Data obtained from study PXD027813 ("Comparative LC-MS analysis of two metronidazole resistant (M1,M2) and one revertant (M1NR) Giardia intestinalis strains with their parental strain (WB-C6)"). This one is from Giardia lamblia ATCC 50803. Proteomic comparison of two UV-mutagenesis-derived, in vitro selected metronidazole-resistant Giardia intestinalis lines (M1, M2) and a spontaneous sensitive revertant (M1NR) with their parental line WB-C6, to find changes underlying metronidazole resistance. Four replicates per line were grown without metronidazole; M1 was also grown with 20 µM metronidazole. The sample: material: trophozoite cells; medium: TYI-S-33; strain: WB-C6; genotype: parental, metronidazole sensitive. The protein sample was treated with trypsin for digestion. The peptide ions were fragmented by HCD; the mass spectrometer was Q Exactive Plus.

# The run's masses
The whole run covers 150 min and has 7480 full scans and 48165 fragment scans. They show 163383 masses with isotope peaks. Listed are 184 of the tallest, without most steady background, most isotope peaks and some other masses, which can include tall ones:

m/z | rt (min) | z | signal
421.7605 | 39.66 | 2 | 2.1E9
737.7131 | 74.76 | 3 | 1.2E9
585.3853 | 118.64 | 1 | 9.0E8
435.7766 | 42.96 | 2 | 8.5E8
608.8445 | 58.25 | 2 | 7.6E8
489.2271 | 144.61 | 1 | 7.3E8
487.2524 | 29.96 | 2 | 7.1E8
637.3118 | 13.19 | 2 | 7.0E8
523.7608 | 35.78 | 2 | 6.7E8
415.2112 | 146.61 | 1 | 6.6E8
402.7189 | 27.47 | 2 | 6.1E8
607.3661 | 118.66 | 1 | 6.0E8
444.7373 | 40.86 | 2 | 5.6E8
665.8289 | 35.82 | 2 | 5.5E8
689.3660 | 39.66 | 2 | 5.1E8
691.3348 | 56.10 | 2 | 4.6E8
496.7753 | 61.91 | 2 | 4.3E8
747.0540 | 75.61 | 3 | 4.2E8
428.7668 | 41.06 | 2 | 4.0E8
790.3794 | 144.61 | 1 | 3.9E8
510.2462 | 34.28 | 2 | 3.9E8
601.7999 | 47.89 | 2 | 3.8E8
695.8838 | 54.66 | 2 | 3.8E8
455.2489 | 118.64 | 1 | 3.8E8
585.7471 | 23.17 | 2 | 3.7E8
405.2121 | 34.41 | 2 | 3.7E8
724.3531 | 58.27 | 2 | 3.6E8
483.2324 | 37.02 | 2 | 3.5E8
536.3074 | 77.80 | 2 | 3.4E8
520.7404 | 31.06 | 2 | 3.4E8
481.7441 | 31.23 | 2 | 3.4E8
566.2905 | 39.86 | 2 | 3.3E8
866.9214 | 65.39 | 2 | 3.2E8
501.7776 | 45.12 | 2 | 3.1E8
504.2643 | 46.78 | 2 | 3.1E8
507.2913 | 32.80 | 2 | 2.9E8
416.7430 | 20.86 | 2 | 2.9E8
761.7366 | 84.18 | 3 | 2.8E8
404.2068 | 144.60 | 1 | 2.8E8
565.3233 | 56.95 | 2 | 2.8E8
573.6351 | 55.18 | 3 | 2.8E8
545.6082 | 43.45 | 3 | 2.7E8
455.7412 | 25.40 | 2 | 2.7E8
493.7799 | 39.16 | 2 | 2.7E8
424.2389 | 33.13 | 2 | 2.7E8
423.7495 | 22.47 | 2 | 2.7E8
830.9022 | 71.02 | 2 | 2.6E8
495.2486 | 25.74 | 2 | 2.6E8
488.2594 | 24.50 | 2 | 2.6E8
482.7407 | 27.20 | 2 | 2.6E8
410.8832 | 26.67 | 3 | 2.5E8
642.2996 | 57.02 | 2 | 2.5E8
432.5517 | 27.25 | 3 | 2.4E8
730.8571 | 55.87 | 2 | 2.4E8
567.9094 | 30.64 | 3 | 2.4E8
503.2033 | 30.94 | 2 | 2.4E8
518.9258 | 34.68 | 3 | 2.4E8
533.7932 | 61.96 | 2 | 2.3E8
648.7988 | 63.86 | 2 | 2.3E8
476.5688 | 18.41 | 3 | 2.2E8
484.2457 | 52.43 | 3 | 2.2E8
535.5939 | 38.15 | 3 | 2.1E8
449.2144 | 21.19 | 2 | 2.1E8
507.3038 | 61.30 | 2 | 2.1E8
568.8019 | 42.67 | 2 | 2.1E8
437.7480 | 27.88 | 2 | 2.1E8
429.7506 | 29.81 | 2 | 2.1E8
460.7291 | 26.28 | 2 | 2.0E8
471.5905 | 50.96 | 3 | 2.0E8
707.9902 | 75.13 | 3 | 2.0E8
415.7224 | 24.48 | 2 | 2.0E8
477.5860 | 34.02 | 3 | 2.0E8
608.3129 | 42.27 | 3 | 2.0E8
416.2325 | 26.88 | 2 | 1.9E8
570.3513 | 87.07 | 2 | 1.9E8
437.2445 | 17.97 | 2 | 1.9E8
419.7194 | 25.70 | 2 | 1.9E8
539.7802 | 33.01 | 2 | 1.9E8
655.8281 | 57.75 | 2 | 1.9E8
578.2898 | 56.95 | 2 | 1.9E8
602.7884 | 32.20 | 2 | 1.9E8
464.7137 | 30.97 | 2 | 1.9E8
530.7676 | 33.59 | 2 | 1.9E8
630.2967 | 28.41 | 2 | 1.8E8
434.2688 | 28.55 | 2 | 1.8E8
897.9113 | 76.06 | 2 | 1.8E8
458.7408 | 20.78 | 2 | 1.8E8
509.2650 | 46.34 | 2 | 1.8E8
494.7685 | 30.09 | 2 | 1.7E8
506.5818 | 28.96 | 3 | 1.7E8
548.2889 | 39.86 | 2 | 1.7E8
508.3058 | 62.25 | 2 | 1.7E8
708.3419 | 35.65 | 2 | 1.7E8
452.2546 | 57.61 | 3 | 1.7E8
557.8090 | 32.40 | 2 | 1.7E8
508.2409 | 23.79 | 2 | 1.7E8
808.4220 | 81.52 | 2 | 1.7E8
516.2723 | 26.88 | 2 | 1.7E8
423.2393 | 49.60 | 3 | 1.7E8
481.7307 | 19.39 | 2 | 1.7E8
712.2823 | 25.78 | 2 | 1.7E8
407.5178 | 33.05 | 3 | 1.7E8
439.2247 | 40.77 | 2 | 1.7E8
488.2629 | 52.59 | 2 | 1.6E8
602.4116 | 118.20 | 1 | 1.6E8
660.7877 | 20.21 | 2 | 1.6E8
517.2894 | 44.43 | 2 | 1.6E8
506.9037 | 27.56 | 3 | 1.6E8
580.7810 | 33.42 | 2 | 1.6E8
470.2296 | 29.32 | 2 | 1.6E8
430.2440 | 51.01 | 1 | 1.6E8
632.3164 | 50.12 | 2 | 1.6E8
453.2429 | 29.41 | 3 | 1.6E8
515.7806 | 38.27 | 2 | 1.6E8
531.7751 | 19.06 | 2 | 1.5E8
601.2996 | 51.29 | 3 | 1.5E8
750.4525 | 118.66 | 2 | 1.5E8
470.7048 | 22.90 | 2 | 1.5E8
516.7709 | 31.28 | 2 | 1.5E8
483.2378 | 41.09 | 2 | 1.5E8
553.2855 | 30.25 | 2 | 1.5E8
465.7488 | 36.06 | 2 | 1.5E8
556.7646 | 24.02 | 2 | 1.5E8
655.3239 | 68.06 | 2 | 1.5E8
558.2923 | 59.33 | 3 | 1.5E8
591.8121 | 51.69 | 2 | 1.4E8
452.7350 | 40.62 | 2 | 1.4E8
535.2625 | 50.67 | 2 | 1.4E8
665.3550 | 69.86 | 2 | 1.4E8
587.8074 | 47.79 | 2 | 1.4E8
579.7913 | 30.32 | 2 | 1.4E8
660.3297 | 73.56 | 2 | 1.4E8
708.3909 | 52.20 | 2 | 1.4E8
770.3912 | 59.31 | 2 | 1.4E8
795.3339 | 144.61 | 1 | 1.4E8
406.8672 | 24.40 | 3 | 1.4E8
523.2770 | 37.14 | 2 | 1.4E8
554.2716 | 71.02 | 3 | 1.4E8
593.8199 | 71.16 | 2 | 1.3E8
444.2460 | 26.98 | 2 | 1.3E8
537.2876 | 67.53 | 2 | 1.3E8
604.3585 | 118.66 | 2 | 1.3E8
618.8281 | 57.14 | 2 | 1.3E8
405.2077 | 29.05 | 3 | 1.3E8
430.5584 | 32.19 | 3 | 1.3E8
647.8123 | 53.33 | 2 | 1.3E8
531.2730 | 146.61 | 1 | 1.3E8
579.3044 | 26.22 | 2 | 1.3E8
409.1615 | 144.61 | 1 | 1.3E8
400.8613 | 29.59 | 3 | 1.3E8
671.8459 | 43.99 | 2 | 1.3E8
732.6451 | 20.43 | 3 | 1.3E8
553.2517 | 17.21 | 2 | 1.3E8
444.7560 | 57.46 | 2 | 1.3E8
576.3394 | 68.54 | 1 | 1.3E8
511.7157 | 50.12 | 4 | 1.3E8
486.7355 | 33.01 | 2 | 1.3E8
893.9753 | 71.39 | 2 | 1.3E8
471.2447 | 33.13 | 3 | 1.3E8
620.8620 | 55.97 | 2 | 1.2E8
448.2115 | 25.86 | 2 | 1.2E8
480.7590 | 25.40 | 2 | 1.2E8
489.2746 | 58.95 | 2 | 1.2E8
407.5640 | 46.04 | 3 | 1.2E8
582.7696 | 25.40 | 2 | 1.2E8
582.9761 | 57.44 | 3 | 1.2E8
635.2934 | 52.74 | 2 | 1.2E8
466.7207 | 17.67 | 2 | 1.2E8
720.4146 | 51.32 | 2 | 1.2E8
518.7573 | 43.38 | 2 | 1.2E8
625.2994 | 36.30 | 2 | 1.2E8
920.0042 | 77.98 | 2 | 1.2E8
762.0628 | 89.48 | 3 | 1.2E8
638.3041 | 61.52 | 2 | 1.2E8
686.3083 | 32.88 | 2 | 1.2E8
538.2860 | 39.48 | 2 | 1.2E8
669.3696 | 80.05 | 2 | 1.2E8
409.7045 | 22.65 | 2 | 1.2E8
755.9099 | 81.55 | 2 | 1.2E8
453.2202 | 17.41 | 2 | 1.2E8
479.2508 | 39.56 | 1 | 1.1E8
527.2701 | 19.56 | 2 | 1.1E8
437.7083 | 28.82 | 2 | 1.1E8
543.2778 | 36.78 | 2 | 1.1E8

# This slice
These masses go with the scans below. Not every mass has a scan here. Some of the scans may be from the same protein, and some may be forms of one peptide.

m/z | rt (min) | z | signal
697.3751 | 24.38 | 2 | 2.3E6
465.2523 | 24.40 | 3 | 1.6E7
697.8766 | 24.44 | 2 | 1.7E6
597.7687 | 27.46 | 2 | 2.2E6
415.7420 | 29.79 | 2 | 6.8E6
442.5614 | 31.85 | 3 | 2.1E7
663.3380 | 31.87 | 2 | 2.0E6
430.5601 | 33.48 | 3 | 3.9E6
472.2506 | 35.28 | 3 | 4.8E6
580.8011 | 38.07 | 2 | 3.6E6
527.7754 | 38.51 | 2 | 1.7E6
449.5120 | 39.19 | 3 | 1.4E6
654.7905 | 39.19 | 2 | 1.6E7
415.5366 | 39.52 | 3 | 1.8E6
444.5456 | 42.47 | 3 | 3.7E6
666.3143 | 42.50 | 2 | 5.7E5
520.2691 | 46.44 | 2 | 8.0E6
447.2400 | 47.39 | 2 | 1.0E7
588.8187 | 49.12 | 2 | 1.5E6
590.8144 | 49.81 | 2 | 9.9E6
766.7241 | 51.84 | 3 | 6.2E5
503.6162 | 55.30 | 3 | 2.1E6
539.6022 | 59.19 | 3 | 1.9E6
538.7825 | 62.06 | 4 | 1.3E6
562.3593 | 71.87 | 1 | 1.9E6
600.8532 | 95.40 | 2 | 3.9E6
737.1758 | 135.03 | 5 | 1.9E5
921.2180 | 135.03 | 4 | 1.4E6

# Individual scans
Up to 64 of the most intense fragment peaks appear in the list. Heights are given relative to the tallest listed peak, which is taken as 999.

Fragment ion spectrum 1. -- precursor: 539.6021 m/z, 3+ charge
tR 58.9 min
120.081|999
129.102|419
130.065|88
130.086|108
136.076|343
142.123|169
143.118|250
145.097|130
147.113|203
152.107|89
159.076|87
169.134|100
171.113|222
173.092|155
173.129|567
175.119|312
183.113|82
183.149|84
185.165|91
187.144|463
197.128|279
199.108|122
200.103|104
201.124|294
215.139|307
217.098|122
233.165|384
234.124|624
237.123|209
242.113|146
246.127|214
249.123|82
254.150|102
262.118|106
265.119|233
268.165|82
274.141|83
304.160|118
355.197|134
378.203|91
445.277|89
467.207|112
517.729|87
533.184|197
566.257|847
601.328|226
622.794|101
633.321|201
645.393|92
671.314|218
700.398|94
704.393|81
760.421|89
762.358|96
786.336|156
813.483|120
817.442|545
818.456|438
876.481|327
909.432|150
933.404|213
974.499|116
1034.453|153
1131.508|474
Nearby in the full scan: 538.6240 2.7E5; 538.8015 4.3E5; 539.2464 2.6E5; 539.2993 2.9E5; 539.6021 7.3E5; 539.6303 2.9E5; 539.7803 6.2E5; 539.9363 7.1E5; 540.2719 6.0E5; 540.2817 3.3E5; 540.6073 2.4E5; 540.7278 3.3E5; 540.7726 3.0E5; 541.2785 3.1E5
Fragment matches: 120.081: F immonium, 175.119: y1, 187.144: a2, 197.128: b2-H2O, 215.139: b2, 268.165: b3-H2O, 304.160: y2, 355.197: b4-H2O, 467.207: y7(2+), 517.729: y8(2+), 566.257: y9(2+), 622.794: y10(2+), 671.314: y5, 786.336: y6, 933.404: y7, 1034.453: y8, 1131.508: y9
Putative peptide: LTASLPTFDTHEER
Reliability: 99%
Also possible: n/a

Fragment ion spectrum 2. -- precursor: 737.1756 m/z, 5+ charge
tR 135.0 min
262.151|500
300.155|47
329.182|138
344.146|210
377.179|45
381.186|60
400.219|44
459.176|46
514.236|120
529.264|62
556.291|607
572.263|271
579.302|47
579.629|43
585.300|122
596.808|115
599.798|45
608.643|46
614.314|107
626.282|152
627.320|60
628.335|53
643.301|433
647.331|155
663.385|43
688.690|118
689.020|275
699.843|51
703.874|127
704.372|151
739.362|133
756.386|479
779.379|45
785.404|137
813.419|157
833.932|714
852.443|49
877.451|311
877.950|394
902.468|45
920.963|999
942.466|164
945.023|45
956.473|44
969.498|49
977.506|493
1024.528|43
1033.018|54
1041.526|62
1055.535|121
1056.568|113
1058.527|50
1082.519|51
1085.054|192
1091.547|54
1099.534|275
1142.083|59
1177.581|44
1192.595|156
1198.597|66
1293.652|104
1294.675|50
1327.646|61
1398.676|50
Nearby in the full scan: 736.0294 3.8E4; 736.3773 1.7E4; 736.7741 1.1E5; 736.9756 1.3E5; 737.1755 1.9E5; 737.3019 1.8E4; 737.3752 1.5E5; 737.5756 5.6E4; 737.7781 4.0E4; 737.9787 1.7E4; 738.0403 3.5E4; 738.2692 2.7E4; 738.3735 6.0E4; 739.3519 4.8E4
Fragment matches: 262.151: y2, 300.155: VEA internal, 329.182: LSQ internal, 344.146: LDD internal, 377.179: y3, 400.219: ALSQ internal, 514.236: y4, 556.291: y14(3+), 572.263: b5, 585.300: y15(3+), 596.808: y10(2+), 614.314: y16(3+), 626.282: b6-NH3, 627.320: y5, 643.301: b6, 647.331: y11(2+), 703.874: y12(2+), 704.372: y12(2+) iso1, 739.362: b7-NH3, 756.386: b7, 785.404: y13(2+), 813.419: y7, 833.932: y14(2+), 852.443: b8-NH3, 877.451: y15(2+), 877.950: y15(2+) iso1, 920.963: y16(2+), 942.466: y8, 977.506: y17(2+), 1033.018: y18-NH3(2+), 1041.526: y18(2+), 1085.054: y19(2+), 1099.534: b10, 1192.595: y10, 1198.597: b11, 1293.652: y11, 1327.646: b12, 1398.676: b13
Putative peptide: LNDTQAILDDVEALSQLSSPYLTHLESVIHDSR as its M+2 isotope
Reliability: 98%
Also possible: n/a

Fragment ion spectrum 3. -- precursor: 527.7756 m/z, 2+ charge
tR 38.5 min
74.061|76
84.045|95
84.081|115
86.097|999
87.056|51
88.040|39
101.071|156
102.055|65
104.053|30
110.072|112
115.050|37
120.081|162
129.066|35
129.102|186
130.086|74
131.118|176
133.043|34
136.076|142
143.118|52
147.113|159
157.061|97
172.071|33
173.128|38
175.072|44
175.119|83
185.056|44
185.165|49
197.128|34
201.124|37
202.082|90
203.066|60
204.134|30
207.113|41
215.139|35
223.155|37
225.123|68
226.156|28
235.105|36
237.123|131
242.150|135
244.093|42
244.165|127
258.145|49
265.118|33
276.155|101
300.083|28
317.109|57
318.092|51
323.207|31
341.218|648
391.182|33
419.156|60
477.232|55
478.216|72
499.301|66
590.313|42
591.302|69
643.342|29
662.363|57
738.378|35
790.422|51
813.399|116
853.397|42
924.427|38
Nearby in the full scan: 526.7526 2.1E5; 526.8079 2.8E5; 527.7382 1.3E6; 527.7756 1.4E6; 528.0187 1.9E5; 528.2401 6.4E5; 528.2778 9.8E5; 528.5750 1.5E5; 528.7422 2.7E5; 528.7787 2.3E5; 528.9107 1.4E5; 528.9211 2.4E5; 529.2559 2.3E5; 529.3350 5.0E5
Fragment matches: 84.045: E-H2O immonium, 84.081: K-NH3 immonium, 86.097: L/I immonium, 88.040: D immonium, 101.071: Q immonium, 102.055: E immonium, 129.102: y1-H2O, 130.086: y1-NH3, 147.113: y1, 225.123: b2-NH3, 226.156: y2-H2O, 242.150: b2, 244.093: QD internal, 244.165: y2, 323.207: y3-H2O, 341.218: y3, 813.399: y7, 924.427: y8-NH3
Putative peptide: LQDELDPPK
Reliability: 98%
Also possible: n/a

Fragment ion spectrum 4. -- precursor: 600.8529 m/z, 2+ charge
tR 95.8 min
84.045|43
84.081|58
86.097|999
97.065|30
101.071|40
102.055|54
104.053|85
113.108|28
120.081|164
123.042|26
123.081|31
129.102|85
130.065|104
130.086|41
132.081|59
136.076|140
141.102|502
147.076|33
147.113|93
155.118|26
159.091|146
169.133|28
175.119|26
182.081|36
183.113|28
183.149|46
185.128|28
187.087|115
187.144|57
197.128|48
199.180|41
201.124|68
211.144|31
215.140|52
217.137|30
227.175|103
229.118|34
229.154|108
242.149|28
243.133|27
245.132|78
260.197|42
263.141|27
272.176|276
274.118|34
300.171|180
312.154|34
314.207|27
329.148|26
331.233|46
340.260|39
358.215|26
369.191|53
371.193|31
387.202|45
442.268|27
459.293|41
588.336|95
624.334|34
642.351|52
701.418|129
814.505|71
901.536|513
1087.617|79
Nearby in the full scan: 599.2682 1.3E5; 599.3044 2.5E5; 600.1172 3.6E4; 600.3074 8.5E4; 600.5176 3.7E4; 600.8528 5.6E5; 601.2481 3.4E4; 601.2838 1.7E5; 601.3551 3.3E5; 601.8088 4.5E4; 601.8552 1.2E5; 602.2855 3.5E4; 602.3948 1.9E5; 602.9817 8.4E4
Fragment matches: 84.045: E-H2O immonium, 84.081: K-NH3 immonium, 86.097: L/I immonium, 101.071: Q immonium, 102.055: E immonium, 129.102: y1-H2O, 130.086: y1-NH3, 147.113: y1, 159.091: W immonium, 183.113: SL-H2O internal, 185.128: AL internal, 199.180: LL-CO internal, 201.124: SL internal, 215.140: LE-CO internal, 227.175: LL internal, 243.133: LE internal, 260.197: y2, 272.176: a2, 274.118: WS internal, 300.171: b2, 314.207: y3-NH3, 329.148: EQA internal, 331.233: y3, 369.191: b3-H2O, 371.193: LEQ internal, 387.202: b3, 442.268: y4-NH3, 459.293: y4, 588.336: y5, 701.418: y6, 814.505: y7, 901.536: y8, 1087.617: y9
Putative peptide: IWSLLEQALK
Reliability: 99%
Also possible: n/a

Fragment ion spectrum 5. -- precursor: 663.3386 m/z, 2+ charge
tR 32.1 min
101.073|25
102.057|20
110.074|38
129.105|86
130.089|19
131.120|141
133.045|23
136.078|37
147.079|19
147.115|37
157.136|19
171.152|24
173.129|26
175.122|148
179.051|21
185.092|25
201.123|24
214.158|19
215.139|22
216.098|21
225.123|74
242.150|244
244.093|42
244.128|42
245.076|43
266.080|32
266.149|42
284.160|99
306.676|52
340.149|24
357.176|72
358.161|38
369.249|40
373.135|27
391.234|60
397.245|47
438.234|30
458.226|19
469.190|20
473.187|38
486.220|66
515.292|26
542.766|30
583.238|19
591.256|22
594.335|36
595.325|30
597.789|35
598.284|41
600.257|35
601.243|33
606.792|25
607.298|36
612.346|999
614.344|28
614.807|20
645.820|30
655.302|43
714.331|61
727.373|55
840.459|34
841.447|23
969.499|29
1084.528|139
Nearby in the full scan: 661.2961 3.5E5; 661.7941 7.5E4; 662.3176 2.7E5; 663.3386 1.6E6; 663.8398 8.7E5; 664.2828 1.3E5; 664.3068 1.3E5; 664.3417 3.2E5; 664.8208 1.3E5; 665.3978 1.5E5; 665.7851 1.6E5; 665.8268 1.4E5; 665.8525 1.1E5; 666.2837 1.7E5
Compared with scan 3, this peptide measures about 271.13 Da heavier. Recurring here: scan 3's b2. Shifted by that mass: scan 3's y2 to 515.292 (y4 here), y3 to 612.346 (y5 here), y7 to 1084.528 (y9 here).
Fragment matches: 175.122: y1, 214.158: a2, 216.098: QD-CO internal, 225.123: b2-NH3, 242.150: b2, 244.093: QD internal, 244.128: KD internal, 245.076: DE internal, 306.676: y5(2+), 340.149: b3-NH3, 357.176: b3, 358.161: DEL internal, 373.135: QDE internal, 438.234: DPPK internal, 458.226: a4, 469.190: b4-NH3, 473.187: DELD internal, 486.220: b4, 515.292: y4, 542.766: y9(2+), 594.335: y5-H2O, 595.325: y5-NH3, 597.789: y10-H2O(2+), 598.284: y10-NH3(2+), 606.792: y10(2+), 607.298: y10(2+) iso1, 612.346: y5, 714.331: b6, 727.373: y6, 840.459: y7, 969.499: y8, 1084.528: y9
Putative peptide: LQDELDPPKDR
Reliability: 99%
Also possible: n/a

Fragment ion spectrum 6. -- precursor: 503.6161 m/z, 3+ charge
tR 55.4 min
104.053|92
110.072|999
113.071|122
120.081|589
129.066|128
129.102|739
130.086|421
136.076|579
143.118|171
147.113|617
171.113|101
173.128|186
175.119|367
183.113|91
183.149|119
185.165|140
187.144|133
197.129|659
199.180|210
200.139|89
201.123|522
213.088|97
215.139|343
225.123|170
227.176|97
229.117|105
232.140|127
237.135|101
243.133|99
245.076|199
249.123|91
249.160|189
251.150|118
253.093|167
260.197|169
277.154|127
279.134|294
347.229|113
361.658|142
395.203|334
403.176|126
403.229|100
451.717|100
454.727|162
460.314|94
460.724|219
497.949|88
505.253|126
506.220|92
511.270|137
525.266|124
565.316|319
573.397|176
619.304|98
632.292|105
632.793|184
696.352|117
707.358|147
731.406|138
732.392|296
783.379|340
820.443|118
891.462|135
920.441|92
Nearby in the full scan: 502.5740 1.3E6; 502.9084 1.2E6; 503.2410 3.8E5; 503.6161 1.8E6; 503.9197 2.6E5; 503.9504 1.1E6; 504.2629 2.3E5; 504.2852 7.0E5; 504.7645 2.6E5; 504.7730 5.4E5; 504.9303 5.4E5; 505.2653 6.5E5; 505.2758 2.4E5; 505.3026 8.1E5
Fragment matches: 110.072: H immonium, 129.102: y1-H2O, 130.086: y1-NH3, 147.113: y1, 253.093: b2, 260.197: y2, 347.229: y3, 361.658: b6(2+), 403.176: b7-H2O(2+), 460.314: y4, 525.266: b9(2+), 573.397: y5
Putative peptide: HDEKPDTILLSIK
Reliability: 99%
Also possible: n/a
Looks chimeric with: ELDEVHSMGIYGR/3 at m/z 502.57, with 175.119: y1, 232.140: y2, 243.133: b2, 395.203: y3, 696.352: y6, 783.379: y7, 920.441: y8

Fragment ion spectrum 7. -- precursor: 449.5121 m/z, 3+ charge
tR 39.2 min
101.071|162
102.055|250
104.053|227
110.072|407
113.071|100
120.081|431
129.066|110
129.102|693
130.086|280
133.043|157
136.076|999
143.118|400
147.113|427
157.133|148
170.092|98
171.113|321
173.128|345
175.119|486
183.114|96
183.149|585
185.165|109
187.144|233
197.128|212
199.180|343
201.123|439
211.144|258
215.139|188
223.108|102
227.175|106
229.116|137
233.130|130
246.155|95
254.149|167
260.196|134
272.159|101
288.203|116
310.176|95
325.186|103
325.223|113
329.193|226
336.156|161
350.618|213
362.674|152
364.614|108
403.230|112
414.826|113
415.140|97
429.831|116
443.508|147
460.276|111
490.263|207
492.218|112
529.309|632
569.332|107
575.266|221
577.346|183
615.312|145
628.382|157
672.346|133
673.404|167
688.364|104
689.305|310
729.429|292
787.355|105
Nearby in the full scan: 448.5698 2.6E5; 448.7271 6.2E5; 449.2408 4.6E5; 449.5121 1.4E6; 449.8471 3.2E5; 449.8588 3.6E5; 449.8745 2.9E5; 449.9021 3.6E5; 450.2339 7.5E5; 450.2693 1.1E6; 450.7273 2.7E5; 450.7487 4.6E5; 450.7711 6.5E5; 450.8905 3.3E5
Fragment matches: 102.055: E immonium, 104.053: M immonium, 175.119: y1, 403.230: y3, 443.508: precursor-H2O(3+), 490.263: y4
Putative peptide: NMVSEEESVER, carrying a calcium ion in place of two protons (+37.947 Da) at an undetermined site
Reliability: 30%
Also possible: n/a

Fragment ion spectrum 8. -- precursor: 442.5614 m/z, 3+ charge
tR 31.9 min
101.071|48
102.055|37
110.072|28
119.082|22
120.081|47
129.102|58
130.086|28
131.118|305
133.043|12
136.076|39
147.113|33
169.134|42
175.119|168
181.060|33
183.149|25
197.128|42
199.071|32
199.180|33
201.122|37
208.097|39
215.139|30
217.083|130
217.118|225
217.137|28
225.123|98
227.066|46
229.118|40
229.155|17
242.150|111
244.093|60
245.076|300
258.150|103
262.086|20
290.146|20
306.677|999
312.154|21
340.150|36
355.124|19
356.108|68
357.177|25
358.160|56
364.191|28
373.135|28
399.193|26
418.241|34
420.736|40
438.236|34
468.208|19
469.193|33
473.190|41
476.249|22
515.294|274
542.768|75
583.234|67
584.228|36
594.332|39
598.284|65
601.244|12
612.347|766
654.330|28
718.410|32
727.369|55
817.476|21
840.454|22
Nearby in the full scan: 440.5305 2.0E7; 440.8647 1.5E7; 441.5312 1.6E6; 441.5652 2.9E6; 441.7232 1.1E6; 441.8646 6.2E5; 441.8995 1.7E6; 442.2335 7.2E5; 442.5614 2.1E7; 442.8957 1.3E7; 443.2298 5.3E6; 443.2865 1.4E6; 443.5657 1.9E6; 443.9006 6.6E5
Same neutral mass as scan 5, in a different charge state and at about the same time. The peaks in common include scan 5's b3, y1, y4, y5, y5(2+), y6, y7 and y9(2+).
Fragment matches: 101.071: Q immonium, 102.055: E immonium, 175.119: y1, 201.122: LD-CO internal, 217.083: DE-CO internal, 225.123: b2-NH3, 227.066: DE-H2O internal, 229.118: LD internal, 242.150: b2, 244.093: QD internal, 245.076: DE internal, 258.150: y4(2+), 290.146: y2, 306.677: y5(2+), 340.150: b3-NH3, 355.124: QDE-H2O internal, 357.177: b3, 358.160: DEL internal, 364.191: y6(2+), 373.135: QDE internal, 418.241: y3, 420.736: y7(2+), 438.236: DPPK internal, 468.208: b4-H2O, 469.193: b4-NH3, 473.190: DELD internal, 476.249: y8-H2O(2+), 515.294: y4, 542.768: y9(2+), 594.332: y5-H2O, 598.284: y10-NH3(2+), 612.347: y5, 727.369: y6, 840.454: y7
Putative peptide: LQDELDPPKDR
Reliability: 99%
Also possible: n/a

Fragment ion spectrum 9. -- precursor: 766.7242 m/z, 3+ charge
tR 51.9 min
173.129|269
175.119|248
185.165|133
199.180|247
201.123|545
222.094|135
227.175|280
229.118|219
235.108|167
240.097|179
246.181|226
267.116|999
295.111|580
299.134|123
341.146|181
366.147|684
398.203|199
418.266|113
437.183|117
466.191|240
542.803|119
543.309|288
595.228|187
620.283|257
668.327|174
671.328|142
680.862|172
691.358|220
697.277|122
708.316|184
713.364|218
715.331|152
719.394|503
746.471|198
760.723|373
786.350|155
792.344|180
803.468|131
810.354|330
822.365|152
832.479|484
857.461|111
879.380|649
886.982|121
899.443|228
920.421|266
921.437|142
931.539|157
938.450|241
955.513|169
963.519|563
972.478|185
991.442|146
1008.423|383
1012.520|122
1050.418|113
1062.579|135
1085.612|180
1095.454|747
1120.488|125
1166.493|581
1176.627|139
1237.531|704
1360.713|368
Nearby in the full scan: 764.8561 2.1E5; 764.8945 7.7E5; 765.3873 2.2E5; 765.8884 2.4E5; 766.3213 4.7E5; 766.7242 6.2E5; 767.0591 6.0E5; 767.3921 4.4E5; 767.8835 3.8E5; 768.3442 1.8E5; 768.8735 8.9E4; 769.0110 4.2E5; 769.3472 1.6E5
Fragment matches: 173.129: y3(2+), 201.123: a2, 229.118: b2, 246.181: y2, 299.134: PSN internal, 398.203: PSNV internal, 668.327: b12(2+), 680.862: y13(2+), 697.277: b6, 719.394: y7, 760.723: precursor-H2O(3+), 792.344: b7-H2O, 810.354: b7, 832.479: y8, 886.982: y17(2+), 938.450: b8, 955.513: y18(2+), 963.519: y9, 1062.579: y10, 1176.627: y11, 1360.713: y13
Putative peptide: EVC[Carbamidomethyl]HGNLKPSNVMISETGVVK
Reliability: 99%
Also possible: n/a

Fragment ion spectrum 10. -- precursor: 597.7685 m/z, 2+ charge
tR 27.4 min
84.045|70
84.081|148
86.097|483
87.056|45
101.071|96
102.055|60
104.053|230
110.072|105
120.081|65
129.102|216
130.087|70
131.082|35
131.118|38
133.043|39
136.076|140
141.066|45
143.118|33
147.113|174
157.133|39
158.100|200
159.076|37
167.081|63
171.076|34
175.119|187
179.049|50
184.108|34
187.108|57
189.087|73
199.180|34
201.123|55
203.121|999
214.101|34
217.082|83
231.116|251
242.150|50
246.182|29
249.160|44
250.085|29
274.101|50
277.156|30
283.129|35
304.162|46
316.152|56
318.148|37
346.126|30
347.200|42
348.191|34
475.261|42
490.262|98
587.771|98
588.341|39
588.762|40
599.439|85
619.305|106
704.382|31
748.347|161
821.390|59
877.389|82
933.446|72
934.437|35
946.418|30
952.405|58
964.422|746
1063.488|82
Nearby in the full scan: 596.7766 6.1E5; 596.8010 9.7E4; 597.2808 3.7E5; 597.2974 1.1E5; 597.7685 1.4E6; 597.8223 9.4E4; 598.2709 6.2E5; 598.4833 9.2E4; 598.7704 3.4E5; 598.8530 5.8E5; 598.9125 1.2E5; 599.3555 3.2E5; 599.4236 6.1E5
Fragment matches: 84.045: E-H2O immonium, 102.055: E immonium, 104.053: M immonium, 175.119: y1, 187.108: VS internal, 189.087: SE-CO internal, 203.121: a2, 217.082: SE internal, 231.116: b2, 304.162: y2, 316.152: VSE internal, 318.148: b3, 346.126: SEE internal, 490.262: y4, 588.762: precursor-H2O(2+), 619.305: y5, 748.347: y6, 877.389: y7, 946.418: y8-H2O, 964.422: y8, 1063.488: y9
Putative peptide: MVSEEESVER
Reliability: 99%
Also possible: n/a

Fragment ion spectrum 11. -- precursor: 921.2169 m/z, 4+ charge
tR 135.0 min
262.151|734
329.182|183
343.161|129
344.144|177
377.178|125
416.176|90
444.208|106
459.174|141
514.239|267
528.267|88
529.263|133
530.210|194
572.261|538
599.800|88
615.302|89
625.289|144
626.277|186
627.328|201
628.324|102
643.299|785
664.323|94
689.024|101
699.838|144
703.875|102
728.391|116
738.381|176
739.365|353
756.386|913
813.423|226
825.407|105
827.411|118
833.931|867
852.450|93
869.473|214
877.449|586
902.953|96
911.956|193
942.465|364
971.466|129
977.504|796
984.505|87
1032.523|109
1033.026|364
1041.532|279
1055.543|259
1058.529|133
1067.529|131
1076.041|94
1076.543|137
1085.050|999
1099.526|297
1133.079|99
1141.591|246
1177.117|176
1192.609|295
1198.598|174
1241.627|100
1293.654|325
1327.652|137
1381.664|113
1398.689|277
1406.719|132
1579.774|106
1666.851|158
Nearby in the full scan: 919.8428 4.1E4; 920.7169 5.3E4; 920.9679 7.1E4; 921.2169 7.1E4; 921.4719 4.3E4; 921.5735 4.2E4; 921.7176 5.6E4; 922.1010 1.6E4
Fragment matches: 262.151: y2, 329.182: LSQ internal, 343.161: b3, 344.144: LDD internal, 377.178: y3, 416.176: DTQA internal, 444.208: b4, 459.174: DDVE internal, 514.239: y4, 572.261: b5, 625.289: b6-H2O, 626.277: b6-NH3, 627.328: y5, 643.299: b6, 703.875: y12(2+), 728.391: a7, 738.381: b7-H2O, 739.365: b7-NH3, 756.386: b7, 813.423: y7, 825.407: y14-NH3(2+), 833.931: y14(2+), 852.450: b8-NH3, 869.473: b8, 877.449: y15(2+), 911.956: y16-H2O(2+), 942.465: y8, 977.504: y17(2+), 984.505: b9, 1032.523: y18-H2O(2+), 1033.026: y18-NH3(2+), 1041.532: y18(2+), 1055.543: y9, 1076.041: y19-H2O(2+), 1076.543: y19-NH3(2+), 1085.050: y19(2+), 1099.526: b10, 1133.079: y20-NH3(2+), 1141.591: y20(2+), 1177.117: y21(2+), 1192.609: y10, 1198.598: b11, 1241.627: y22(2+), 1293.654: y11, 1327.652: b12, 1381.664: b13-NH3, 1398.689: b13, 1406.719: y12, 1666.851: y14
Putative peptide: LNDTQAILDDVEALSQLSSPYLTHLESVIHDSR as its M+2 isotope
Reliability: 99%
Also possible: n/a

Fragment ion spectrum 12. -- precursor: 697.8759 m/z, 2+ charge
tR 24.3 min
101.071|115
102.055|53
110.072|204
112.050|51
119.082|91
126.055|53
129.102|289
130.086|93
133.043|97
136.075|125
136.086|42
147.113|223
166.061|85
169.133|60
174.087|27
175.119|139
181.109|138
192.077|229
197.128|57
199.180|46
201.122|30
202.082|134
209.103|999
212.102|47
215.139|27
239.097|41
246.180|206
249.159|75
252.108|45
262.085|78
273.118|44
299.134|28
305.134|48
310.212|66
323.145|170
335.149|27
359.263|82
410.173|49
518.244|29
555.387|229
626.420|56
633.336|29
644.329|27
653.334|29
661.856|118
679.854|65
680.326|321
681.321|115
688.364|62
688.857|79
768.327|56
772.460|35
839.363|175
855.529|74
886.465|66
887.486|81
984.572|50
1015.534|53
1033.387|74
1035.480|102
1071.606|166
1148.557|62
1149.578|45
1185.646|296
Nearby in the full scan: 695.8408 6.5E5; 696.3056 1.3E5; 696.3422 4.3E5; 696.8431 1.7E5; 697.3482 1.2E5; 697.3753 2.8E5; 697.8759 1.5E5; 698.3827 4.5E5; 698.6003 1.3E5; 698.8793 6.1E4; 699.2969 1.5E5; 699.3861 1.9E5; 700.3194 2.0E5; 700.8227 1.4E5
Fragment matches: 101.071: Q immonium, 102.055: E immonium, 110.072: H immonium, 129.102: y1-H2O, 130.086: y1-NH3, 147.113: y1, 169.133: PV-CO internal, 174.087: NS-CO internal, 181.109: a2, 197.128: PV internal, 202.082: NS internal, 209.103: b2, 246.180: y2, 252.108: HN internal, 305.134: b3-H2O, 310.212: PVI internal, 323.145: b3, 359.263: y3, 410.173: b4, 518.244: b10(2+), 555.387: y5, 626.420: y6, 653.334: y12-NH3(2+), 661.856: y12(2+), 688.364: precursor-H2O(2+), 688.857: precursor-NH3(2+), 768.327: b7, 839.363: b8, 855.529: y8, 984.572: y9, 1035.480: b10, 1071.606: y10, 1148.557: b11, 1185.646: y11
Putative peptide: AHNSETQAPVIVK as its M+1 isotope
Reliability: 99%
Also possible: n/a

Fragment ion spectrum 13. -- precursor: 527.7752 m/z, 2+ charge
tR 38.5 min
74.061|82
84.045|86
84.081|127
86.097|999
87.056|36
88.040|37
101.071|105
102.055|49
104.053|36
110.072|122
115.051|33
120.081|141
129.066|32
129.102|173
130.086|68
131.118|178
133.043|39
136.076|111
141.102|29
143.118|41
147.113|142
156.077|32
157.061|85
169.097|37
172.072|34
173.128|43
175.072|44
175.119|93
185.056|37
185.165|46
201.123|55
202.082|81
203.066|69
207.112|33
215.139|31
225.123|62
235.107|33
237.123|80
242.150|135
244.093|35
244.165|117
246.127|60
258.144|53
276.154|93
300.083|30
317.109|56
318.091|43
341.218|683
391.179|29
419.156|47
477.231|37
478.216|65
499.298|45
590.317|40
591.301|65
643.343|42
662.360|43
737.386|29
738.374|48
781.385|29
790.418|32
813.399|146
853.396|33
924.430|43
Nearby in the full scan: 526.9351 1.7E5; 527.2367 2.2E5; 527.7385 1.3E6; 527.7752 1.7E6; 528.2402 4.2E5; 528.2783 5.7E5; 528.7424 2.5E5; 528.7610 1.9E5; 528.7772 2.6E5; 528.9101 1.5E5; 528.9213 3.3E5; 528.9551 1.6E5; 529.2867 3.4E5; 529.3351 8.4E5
Same precursor as scan 3 and at about the same time. The peaks in common include that scan's b2, y1, y2, y3 and y7.
Fragment matches: 84.045: E-H2O immonium, 84.081: K-NH3 immonium, 86.097: L/I immonium, 88.040: D immonium, 101.071: Q immonium, 102.055: E immonium, 129.102: y1-H2O, 130.086: y1-NH3, 147.113: y1, 225.123: b2-NH3, 242.150: b2, 244.093: QD internal, 244.165: y2, 341.218: y3, 813.399: y7, 924.430: y8-NH3
Putative peptide: LQDELDPPK
Reliability: 99%
Also possible: n/a

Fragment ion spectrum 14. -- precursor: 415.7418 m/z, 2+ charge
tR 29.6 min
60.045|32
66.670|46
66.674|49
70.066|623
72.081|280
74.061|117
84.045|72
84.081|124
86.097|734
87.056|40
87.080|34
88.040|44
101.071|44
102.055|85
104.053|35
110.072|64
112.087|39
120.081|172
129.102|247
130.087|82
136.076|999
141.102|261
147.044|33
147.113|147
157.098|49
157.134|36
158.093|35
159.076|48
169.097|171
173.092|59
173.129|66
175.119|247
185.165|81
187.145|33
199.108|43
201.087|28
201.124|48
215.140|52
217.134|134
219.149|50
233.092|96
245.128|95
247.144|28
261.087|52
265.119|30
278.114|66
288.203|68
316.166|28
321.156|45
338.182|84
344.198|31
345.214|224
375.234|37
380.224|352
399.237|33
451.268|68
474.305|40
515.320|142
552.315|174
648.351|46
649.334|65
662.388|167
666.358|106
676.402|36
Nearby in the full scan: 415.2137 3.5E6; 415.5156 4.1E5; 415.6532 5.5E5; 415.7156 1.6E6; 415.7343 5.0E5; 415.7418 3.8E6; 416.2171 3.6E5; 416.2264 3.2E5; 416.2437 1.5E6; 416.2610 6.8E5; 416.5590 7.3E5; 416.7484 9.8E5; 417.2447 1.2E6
Fragment matches: 70.066: P immonium, 72.081: V immonium, 74.061: T immonium, 84.081: K-NH3 immonium, 120.081: F immonium, 129.102: y1-H2O, 130.087: y1-NH3, 141.102: a2, 147.113: y1, 169.097: b2, 316.166: b3, 344.198: PFV internal, 345.214: y3, 380.224: y7(2+), 515.320: y5, 662.388: y6, 666.358: b7-H2O
Putative peptide: APFVAPTK
Reliability: 98%
Also possible: n/a

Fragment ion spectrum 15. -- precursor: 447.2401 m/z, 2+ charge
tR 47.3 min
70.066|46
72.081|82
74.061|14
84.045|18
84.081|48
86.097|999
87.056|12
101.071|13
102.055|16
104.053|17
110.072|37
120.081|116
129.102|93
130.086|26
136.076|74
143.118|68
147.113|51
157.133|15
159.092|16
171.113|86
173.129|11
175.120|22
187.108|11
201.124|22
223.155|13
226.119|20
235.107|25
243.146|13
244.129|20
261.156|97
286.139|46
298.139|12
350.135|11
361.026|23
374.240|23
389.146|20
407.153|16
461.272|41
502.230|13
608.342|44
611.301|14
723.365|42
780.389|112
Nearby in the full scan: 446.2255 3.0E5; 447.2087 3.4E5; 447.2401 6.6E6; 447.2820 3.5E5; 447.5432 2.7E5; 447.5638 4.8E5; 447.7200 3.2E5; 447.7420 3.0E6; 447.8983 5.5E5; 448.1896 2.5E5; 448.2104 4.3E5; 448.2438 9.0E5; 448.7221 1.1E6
Fragment matches: 84.081: K-NH3 immonium, 86.097: L/I immonium, 87.056: N immonium, 120.081: F immonium, 129.102: y1-H2O, 130.086: y1-NH3, 143.118: a2, 147.113: y1, 171.113: b2, 173.129: SI-CO internal, 201.124: SI internal, 235.107: FS internal, 243.146: y2-H2O, 244.129: y2-NH3, 261.156: y2, 286.139: b3, 350.135: DFS internal, 374.240: y3, 407.153: GDFS internal, 461.272: y4, 502.230: b5-H2O, 608.342: y5, 723.365: y6, 780.389: y7
Putative peptide: LGDFSINK
Reliability: 99%
Also possible: n/a

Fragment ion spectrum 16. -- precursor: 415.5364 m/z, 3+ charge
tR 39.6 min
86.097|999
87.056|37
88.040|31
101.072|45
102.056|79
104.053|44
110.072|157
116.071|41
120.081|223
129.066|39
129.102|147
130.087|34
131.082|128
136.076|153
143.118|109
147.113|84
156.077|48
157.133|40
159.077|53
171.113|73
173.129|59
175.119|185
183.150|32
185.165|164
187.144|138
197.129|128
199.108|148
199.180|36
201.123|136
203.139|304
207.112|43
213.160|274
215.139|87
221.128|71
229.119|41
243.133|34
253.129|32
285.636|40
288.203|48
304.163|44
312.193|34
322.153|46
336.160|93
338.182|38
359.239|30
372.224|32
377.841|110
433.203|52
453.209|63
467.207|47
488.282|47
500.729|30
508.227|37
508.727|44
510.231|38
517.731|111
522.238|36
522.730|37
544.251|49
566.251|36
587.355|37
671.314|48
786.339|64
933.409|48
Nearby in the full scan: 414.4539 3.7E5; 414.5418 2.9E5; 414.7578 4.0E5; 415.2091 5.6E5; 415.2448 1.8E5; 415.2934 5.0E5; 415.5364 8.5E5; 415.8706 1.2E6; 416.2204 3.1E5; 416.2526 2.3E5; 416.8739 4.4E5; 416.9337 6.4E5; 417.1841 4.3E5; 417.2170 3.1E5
Compared with scan 1, the neutral mass is about 372.20 Da lighter. Shared peaks include that scan's y1, y2, y5, y6, y7, y7(2+) and y8(2+).
Fragment matches: 86.097: L/I immonium, 88.040: D immonium, 102.056: E immonium, 110.072: H immonium, 120.081: F immonium, 175.119: y1, 183.150: a2, 285.636: y4(2+), 304.163: y2, 312.193: b3, 336.160: y5(2+), 377.841: y9(3+), 433.203: y3, 467.207: y7(2+), 508.727: y8-H2O(2+), 517.731: y8(2+), 671.314: y5, 786.339: y6, 933.409: y7
Putative peptide: LPTFDTHEER
Reliability: 99%
Also possible: n/a

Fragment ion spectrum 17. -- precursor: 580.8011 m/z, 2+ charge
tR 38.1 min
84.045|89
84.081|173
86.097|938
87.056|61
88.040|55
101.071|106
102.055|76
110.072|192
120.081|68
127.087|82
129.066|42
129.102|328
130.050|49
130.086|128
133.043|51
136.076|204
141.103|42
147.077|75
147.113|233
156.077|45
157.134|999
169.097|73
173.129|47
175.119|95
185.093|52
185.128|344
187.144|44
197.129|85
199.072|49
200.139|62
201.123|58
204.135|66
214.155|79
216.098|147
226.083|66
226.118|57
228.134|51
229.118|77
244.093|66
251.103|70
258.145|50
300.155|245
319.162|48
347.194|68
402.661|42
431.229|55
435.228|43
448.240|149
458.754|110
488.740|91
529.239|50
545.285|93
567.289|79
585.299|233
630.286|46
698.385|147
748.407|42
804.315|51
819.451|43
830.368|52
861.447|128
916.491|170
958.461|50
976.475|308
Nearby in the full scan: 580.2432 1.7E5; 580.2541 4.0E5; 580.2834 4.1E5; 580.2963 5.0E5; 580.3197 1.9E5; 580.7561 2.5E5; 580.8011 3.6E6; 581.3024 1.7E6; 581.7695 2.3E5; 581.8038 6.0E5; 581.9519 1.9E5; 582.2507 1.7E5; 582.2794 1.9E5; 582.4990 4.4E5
Fragment matches: 84.045: E-H2O immonium, 84.081: K-NH3 immonium, 86.097: L/I immonium, 88.040: D immonium, 102.055: E immonium, 110.072: H immonium, 129.102: y1-H2O, 130.086: y1-NH3, 136.076: Y immonium, 147.113: y1, 157.134: a2, 185.128: b2, 201.123: LD-CO internal, 229.118: LD internal, 258.145: y2-H2O, 300.155: b3, 347.194: y3, 431.229: y7(2+), 448.240: y4, 488.740: y8(2+), 529.239: DYLH internal, 545.285: y9(2+), 567.289: y5-H2O, 585.299: y5, 698.385: y6, 861.447: y7, 958.461: y8-H2O, 976.475: y8
Putative peptide: ALDYLHTAEK
Reliability: 99%
Also possible: n/a

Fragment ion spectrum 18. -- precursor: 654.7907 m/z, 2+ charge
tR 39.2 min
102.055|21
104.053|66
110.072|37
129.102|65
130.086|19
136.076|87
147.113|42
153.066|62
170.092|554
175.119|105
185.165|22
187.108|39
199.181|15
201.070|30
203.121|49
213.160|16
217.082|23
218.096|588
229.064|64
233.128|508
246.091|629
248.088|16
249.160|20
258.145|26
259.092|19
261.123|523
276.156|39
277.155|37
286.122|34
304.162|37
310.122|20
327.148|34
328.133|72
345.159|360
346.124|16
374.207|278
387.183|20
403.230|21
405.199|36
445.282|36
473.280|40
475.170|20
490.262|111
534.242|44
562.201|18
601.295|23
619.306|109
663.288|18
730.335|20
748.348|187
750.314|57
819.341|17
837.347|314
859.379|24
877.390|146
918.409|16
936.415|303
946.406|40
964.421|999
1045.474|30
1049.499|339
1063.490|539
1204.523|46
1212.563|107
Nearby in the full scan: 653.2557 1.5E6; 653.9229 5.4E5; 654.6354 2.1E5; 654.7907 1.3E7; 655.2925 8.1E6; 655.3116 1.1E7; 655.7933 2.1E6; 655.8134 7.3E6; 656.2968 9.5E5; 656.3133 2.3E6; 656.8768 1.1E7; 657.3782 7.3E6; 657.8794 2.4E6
Relative to scan 10, this peptide measures about 114.04 Da heavier. Recurring here: that scan's y1, y2, y4, y5, y6, y7, y8 and y9. Moved by the same mass: scan 10's b2 to 345.159 (b3 here).
Fragment matches: 102.055: E immonium, 104.053: M immonium, 175.119: y1, 187.108: VS internal, 217.082: SE internal, 218.096: a2, 229.064: b2-NH3, 246.091: b2, 259.092: EE internal, 304.162: y2, 327.148: b3-H2O, 328.133: b3-NH3, 345.159: b3, 346.124: SEE internal, 403.230: y3, 475.170: SEEE internal, 490.262: y4, 601.295: y5-H2O, 619.306: y5, 730.335: y6-H2O, 748.348: y6, 859.379: y7-H2O, 877.390: y7, 946.406: y8-H2O, 964.421: y8, 1045.474: y9-H2O, 1063.490: y9
Putative peptide: NMVSEEESVER
Reliability: 99%
Also possible: n/a

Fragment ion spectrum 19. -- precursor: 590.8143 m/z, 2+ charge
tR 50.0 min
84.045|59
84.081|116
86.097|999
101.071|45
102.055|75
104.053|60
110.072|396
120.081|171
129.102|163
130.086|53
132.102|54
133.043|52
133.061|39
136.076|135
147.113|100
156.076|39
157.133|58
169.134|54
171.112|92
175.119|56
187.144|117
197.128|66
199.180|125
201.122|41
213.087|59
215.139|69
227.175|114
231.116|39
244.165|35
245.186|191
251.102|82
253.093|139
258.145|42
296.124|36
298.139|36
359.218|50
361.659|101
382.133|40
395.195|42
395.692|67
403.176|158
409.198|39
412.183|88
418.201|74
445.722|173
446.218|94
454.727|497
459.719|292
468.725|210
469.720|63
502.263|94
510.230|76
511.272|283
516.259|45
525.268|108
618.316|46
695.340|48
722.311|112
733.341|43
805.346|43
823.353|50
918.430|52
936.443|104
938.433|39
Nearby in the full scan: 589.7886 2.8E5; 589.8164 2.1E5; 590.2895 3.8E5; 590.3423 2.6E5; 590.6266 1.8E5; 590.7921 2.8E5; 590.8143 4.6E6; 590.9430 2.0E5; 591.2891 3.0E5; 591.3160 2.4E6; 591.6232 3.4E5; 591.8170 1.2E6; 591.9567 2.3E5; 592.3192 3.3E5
Relative to scan 6, this peptide measures about 328.21 Da lighter. The peaks in common include that scan's b2, b6(2+) and b9(2+). Shifted by that mass: that scan's y4 to 132.102 (y1 here), y5 to 245.186 (y2 here).
Fragment matches: 84.045: E-H2O immonium, 84.081: K-NH3 immonium, 86.097: L/I immonium, 102.055: E immonium, 110.072: H immonium, 132.102: y1, 187.144: TI-CO internal, 197.128: TI-H2O internal, 213.087: PD internal, 215.139: TI internal, 227.175: y2-H2O, 245.186: y2, 253.093: b2, 258.145: EK internal, 361.659: b6(2+), 382.133: b3, 403.176: b7-H2O(2+), 412.183: b7(2+), 459.719: b8-H2O(2+), 468.725: b8(2+), 510.230: b4, 516.259: b9-H2O(2+), 525.268: b9(2+), 722.311: b6, 805.346: b7-H2O, 823.353: b7, 918.430: b8-H2O, 936.443: b8
Putative peptide: HDEKPDTILL
Reliability: 99%
Also possible: n/a

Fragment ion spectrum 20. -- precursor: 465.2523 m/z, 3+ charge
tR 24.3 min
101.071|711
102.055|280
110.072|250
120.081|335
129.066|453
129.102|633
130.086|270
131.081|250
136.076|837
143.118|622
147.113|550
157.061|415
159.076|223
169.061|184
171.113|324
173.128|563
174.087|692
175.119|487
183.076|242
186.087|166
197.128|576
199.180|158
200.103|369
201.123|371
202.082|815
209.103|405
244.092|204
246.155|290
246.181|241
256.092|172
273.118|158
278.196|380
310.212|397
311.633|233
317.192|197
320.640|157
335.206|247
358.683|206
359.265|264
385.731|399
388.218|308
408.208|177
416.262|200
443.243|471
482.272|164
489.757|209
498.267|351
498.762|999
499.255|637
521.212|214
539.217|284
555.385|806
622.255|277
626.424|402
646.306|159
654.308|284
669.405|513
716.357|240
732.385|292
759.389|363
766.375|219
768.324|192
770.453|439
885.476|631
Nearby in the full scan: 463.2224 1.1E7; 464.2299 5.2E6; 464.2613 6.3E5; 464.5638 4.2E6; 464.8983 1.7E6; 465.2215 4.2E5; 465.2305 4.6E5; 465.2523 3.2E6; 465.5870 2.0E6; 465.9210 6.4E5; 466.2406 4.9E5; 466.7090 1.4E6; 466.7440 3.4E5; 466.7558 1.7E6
Fragment matches: 101.071: Q immonium, 102.055: E immonium, 110.072: H immonium, 129.102: y1-H2O, 130.086: y1-NH3, 147.113: y1, 209.103: b2, 246.181: y2, 278.196: y5(2+), 310.212: PVI internal, 311.633: b6-H2O(2+), 320.640: b6(2+), 359.265: y3, 521.212: b5-H2O, 539.217: b5, 555.385: y5, 622.255: b6-H2O, 626.424: y6, 768.324: b7
Putative peptide: AHNSETQAPVIVK
Reliability: 99%
Also possible: n/a

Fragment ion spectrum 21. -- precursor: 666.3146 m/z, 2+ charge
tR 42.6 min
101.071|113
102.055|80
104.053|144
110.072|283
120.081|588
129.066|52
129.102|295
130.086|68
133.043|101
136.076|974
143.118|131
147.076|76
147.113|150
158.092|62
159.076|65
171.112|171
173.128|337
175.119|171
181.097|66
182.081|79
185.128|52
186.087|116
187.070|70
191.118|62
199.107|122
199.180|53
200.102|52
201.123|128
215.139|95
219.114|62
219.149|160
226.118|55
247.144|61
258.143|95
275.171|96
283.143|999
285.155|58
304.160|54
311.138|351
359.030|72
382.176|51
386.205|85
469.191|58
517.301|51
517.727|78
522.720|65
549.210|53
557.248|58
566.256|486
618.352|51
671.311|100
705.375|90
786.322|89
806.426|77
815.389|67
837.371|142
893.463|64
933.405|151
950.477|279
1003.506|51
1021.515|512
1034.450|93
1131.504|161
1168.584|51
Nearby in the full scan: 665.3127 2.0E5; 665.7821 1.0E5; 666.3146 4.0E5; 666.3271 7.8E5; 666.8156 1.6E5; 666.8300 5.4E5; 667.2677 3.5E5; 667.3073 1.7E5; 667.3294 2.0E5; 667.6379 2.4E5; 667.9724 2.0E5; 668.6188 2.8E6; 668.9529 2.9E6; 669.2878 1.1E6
Against scan 16, this peptide measures about 87.03 Da heavier. Recurring here: scan 16's y1, y2, y5, y7 and y8(2+).
Fragment matches: 102.055: E immonium, 110.072: H immonium, 120.081: F immonium, 158.092: y1-NH3, 173.128: a2, 175.119: y1, 201.123: b2, 304.160: y2, 517.727: y8(2+), 557.248: y9-H2O(2+), 566.256: y9(2+), 671.311: y5, 933.405: y7, 1034.450: y8, 1131.504: y9
Putative peptide: SLPTFDTHEER
Reliability: 99%
Also possible: n/a

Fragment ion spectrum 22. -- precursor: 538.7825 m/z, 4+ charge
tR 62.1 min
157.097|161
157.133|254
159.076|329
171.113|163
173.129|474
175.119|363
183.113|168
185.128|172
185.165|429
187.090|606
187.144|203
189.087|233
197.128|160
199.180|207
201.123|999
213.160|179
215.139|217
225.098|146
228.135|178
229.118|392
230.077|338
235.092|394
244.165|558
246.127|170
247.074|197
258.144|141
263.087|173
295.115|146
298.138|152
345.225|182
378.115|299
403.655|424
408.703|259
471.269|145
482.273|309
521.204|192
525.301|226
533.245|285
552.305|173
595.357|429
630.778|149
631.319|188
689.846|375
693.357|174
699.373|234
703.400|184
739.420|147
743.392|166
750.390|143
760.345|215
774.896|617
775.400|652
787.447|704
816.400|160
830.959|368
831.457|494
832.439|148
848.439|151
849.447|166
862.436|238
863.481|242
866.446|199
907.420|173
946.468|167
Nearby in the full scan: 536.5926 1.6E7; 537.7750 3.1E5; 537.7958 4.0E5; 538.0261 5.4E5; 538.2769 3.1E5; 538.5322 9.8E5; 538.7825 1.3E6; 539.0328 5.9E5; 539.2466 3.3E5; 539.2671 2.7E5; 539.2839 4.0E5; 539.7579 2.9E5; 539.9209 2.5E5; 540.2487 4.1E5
Fragment matches: 235.092: a2, 244.165: y2, 263.087: b2, 378.115: b3, 482.273: y4, 525.301: y15(3+), 595.357: y5, 703.400: y13(2+), 787.447: y15(2+), 830.959: y16(2+), 831.457: y16(2+) iso1
Putative peptide: MMDLSPANRPTAASLLTHPK as its M+1 isotope
Reliability: 90%
Also possible: n/a

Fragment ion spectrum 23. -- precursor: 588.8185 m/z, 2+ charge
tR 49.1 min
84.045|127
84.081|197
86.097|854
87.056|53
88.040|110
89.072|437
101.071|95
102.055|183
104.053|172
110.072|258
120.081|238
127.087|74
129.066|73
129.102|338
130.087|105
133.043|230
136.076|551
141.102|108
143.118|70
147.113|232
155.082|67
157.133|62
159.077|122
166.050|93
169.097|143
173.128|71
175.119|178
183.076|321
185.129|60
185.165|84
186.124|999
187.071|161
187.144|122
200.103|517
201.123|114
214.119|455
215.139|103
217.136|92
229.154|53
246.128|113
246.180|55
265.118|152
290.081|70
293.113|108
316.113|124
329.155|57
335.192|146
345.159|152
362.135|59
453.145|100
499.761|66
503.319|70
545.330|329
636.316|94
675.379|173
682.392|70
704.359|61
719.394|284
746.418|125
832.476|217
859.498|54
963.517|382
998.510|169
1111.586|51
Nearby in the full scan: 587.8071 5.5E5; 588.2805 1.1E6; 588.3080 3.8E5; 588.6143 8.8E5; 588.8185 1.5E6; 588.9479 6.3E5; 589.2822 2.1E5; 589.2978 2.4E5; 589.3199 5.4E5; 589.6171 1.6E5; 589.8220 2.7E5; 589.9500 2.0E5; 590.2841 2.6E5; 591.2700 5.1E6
Relative to scan 9, the neutral mass is about 1121.53 Da lighter. The peaks in common include that scan's y2, y7, y8 and y9.
Fragment matches: 84.045: E-H2O immonium, 84.081: K-NH3 immonium, 86.097: L/I immonium, 87.056: a1, 102.055: E immonium, 104.053: M immonium, 129.102: y1-H2O, 130.087: y1-NH3, 147.113: y1, 186.124: a2, 214.119: b2, 229.154: y2-NH3, 246.180: y2, 345.159: b3, 503.319: y5, 719.394: y7, 832.476: y8, 963.517: y9
Putative peptide: NVMISETGVVK
Reliability: 99%
Also possible: n/a

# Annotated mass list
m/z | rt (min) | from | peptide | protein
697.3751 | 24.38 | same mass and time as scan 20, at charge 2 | AHNSETQAPVIVK | Kinase, NEK (A8BFX3)
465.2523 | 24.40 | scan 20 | AHNSETQAPVIVK | Kinase, NEK (A8BFX3)
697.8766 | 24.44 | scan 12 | AHNSETQAPVIVK as its M+1 isotope | Kinase, NEK (A8BFX3)
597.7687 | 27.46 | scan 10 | MVSEEESVER | Kinase, NEK (A8BFX3)
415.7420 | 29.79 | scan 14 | APFVAPTK | Kinase, NEK (A8BFX3)
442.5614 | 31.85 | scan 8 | LQDELDPPKDR | Kinase, NEK (A8BFX3)
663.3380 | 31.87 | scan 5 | LQDELDPPKDR | Kinase, NEK (A8BFX3)
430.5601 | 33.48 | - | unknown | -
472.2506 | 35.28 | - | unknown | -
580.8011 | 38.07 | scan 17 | ALDYLHTAEK | Kinase, NEK (A8BFX3)
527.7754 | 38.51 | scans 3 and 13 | LQDELDPPK | Kinase, NEK (A8BFX3)
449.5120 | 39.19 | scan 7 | NMVSEEESVER plus a calcium ion in place of two protons (+37.947 Da), site not determined (only a guess) | Kinase, NEK (A8BFX3), if the peptide is right
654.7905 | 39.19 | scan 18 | NMVSEEESVER | Kinase, NEK (A8BFX3)
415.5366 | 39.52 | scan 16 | LPTFDTHEER | Kinase, NEK (A8BFX3)
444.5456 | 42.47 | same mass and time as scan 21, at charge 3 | SLPTFDTHEER | Kinase, NEK (A8BFX3)
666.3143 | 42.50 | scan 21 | SLPTFDTHEER | Kinase, NEK (A8BFX3)
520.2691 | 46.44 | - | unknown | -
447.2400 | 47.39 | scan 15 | LGDFSINK | Kinase, NEK (A8BFX3)
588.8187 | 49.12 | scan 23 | NVMISETGVVK | Kinase, NEK (A8BFX3)
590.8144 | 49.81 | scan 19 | HDEKPDTILL | Kinase, NEK (A8BFX3)
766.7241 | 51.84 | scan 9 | EVC[Carbamidomethyl]HGNLKPSNVMISETGVVK | Kinase, NEK (A8BFX3)
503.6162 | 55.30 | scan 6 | HDEKPDTILLSIK | Kinase, NEK (A8BFX3)
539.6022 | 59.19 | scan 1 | LTASLPTFDTHEER | Kinase, NEK (A8BFX3)
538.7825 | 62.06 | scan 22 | MMDLSPANRPTAASLLTHPK as its M+1 isotope | Kinase, NEK (A8BFX3)
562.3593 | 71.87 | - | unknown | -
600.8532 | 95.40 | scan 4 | IWSLLEQALK | Kinase, NEK (A8BFX3)
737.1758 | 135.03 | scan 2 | LNDTQAILDDVEALSQLSSPYLTHLESVIHDSR as its M+2 isotope | Kinase, NEK (A8BFX3)
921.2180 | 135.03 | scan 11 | LNDTQAILDDVEALSQLSSPYLTHLESVIHDSR as its M+2 isotope | Kinase, NEK (A8BFX3)

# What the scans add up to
- Scans 1, 2, 3, 4, 5, 6, 8, 9, 10, 11, 12, 13, 14, 15, 16, 17, 18, 19, 20, 21, 22 and 23: 18 peptides of Kinase, NEK (GL50803_0016824, A8BFX3). These scans cover residues 33-45, 54-86, 120-139, 153-181, 234-241, 270-289 and 301-349 of its 823 residues. Scan 7 may belong here too.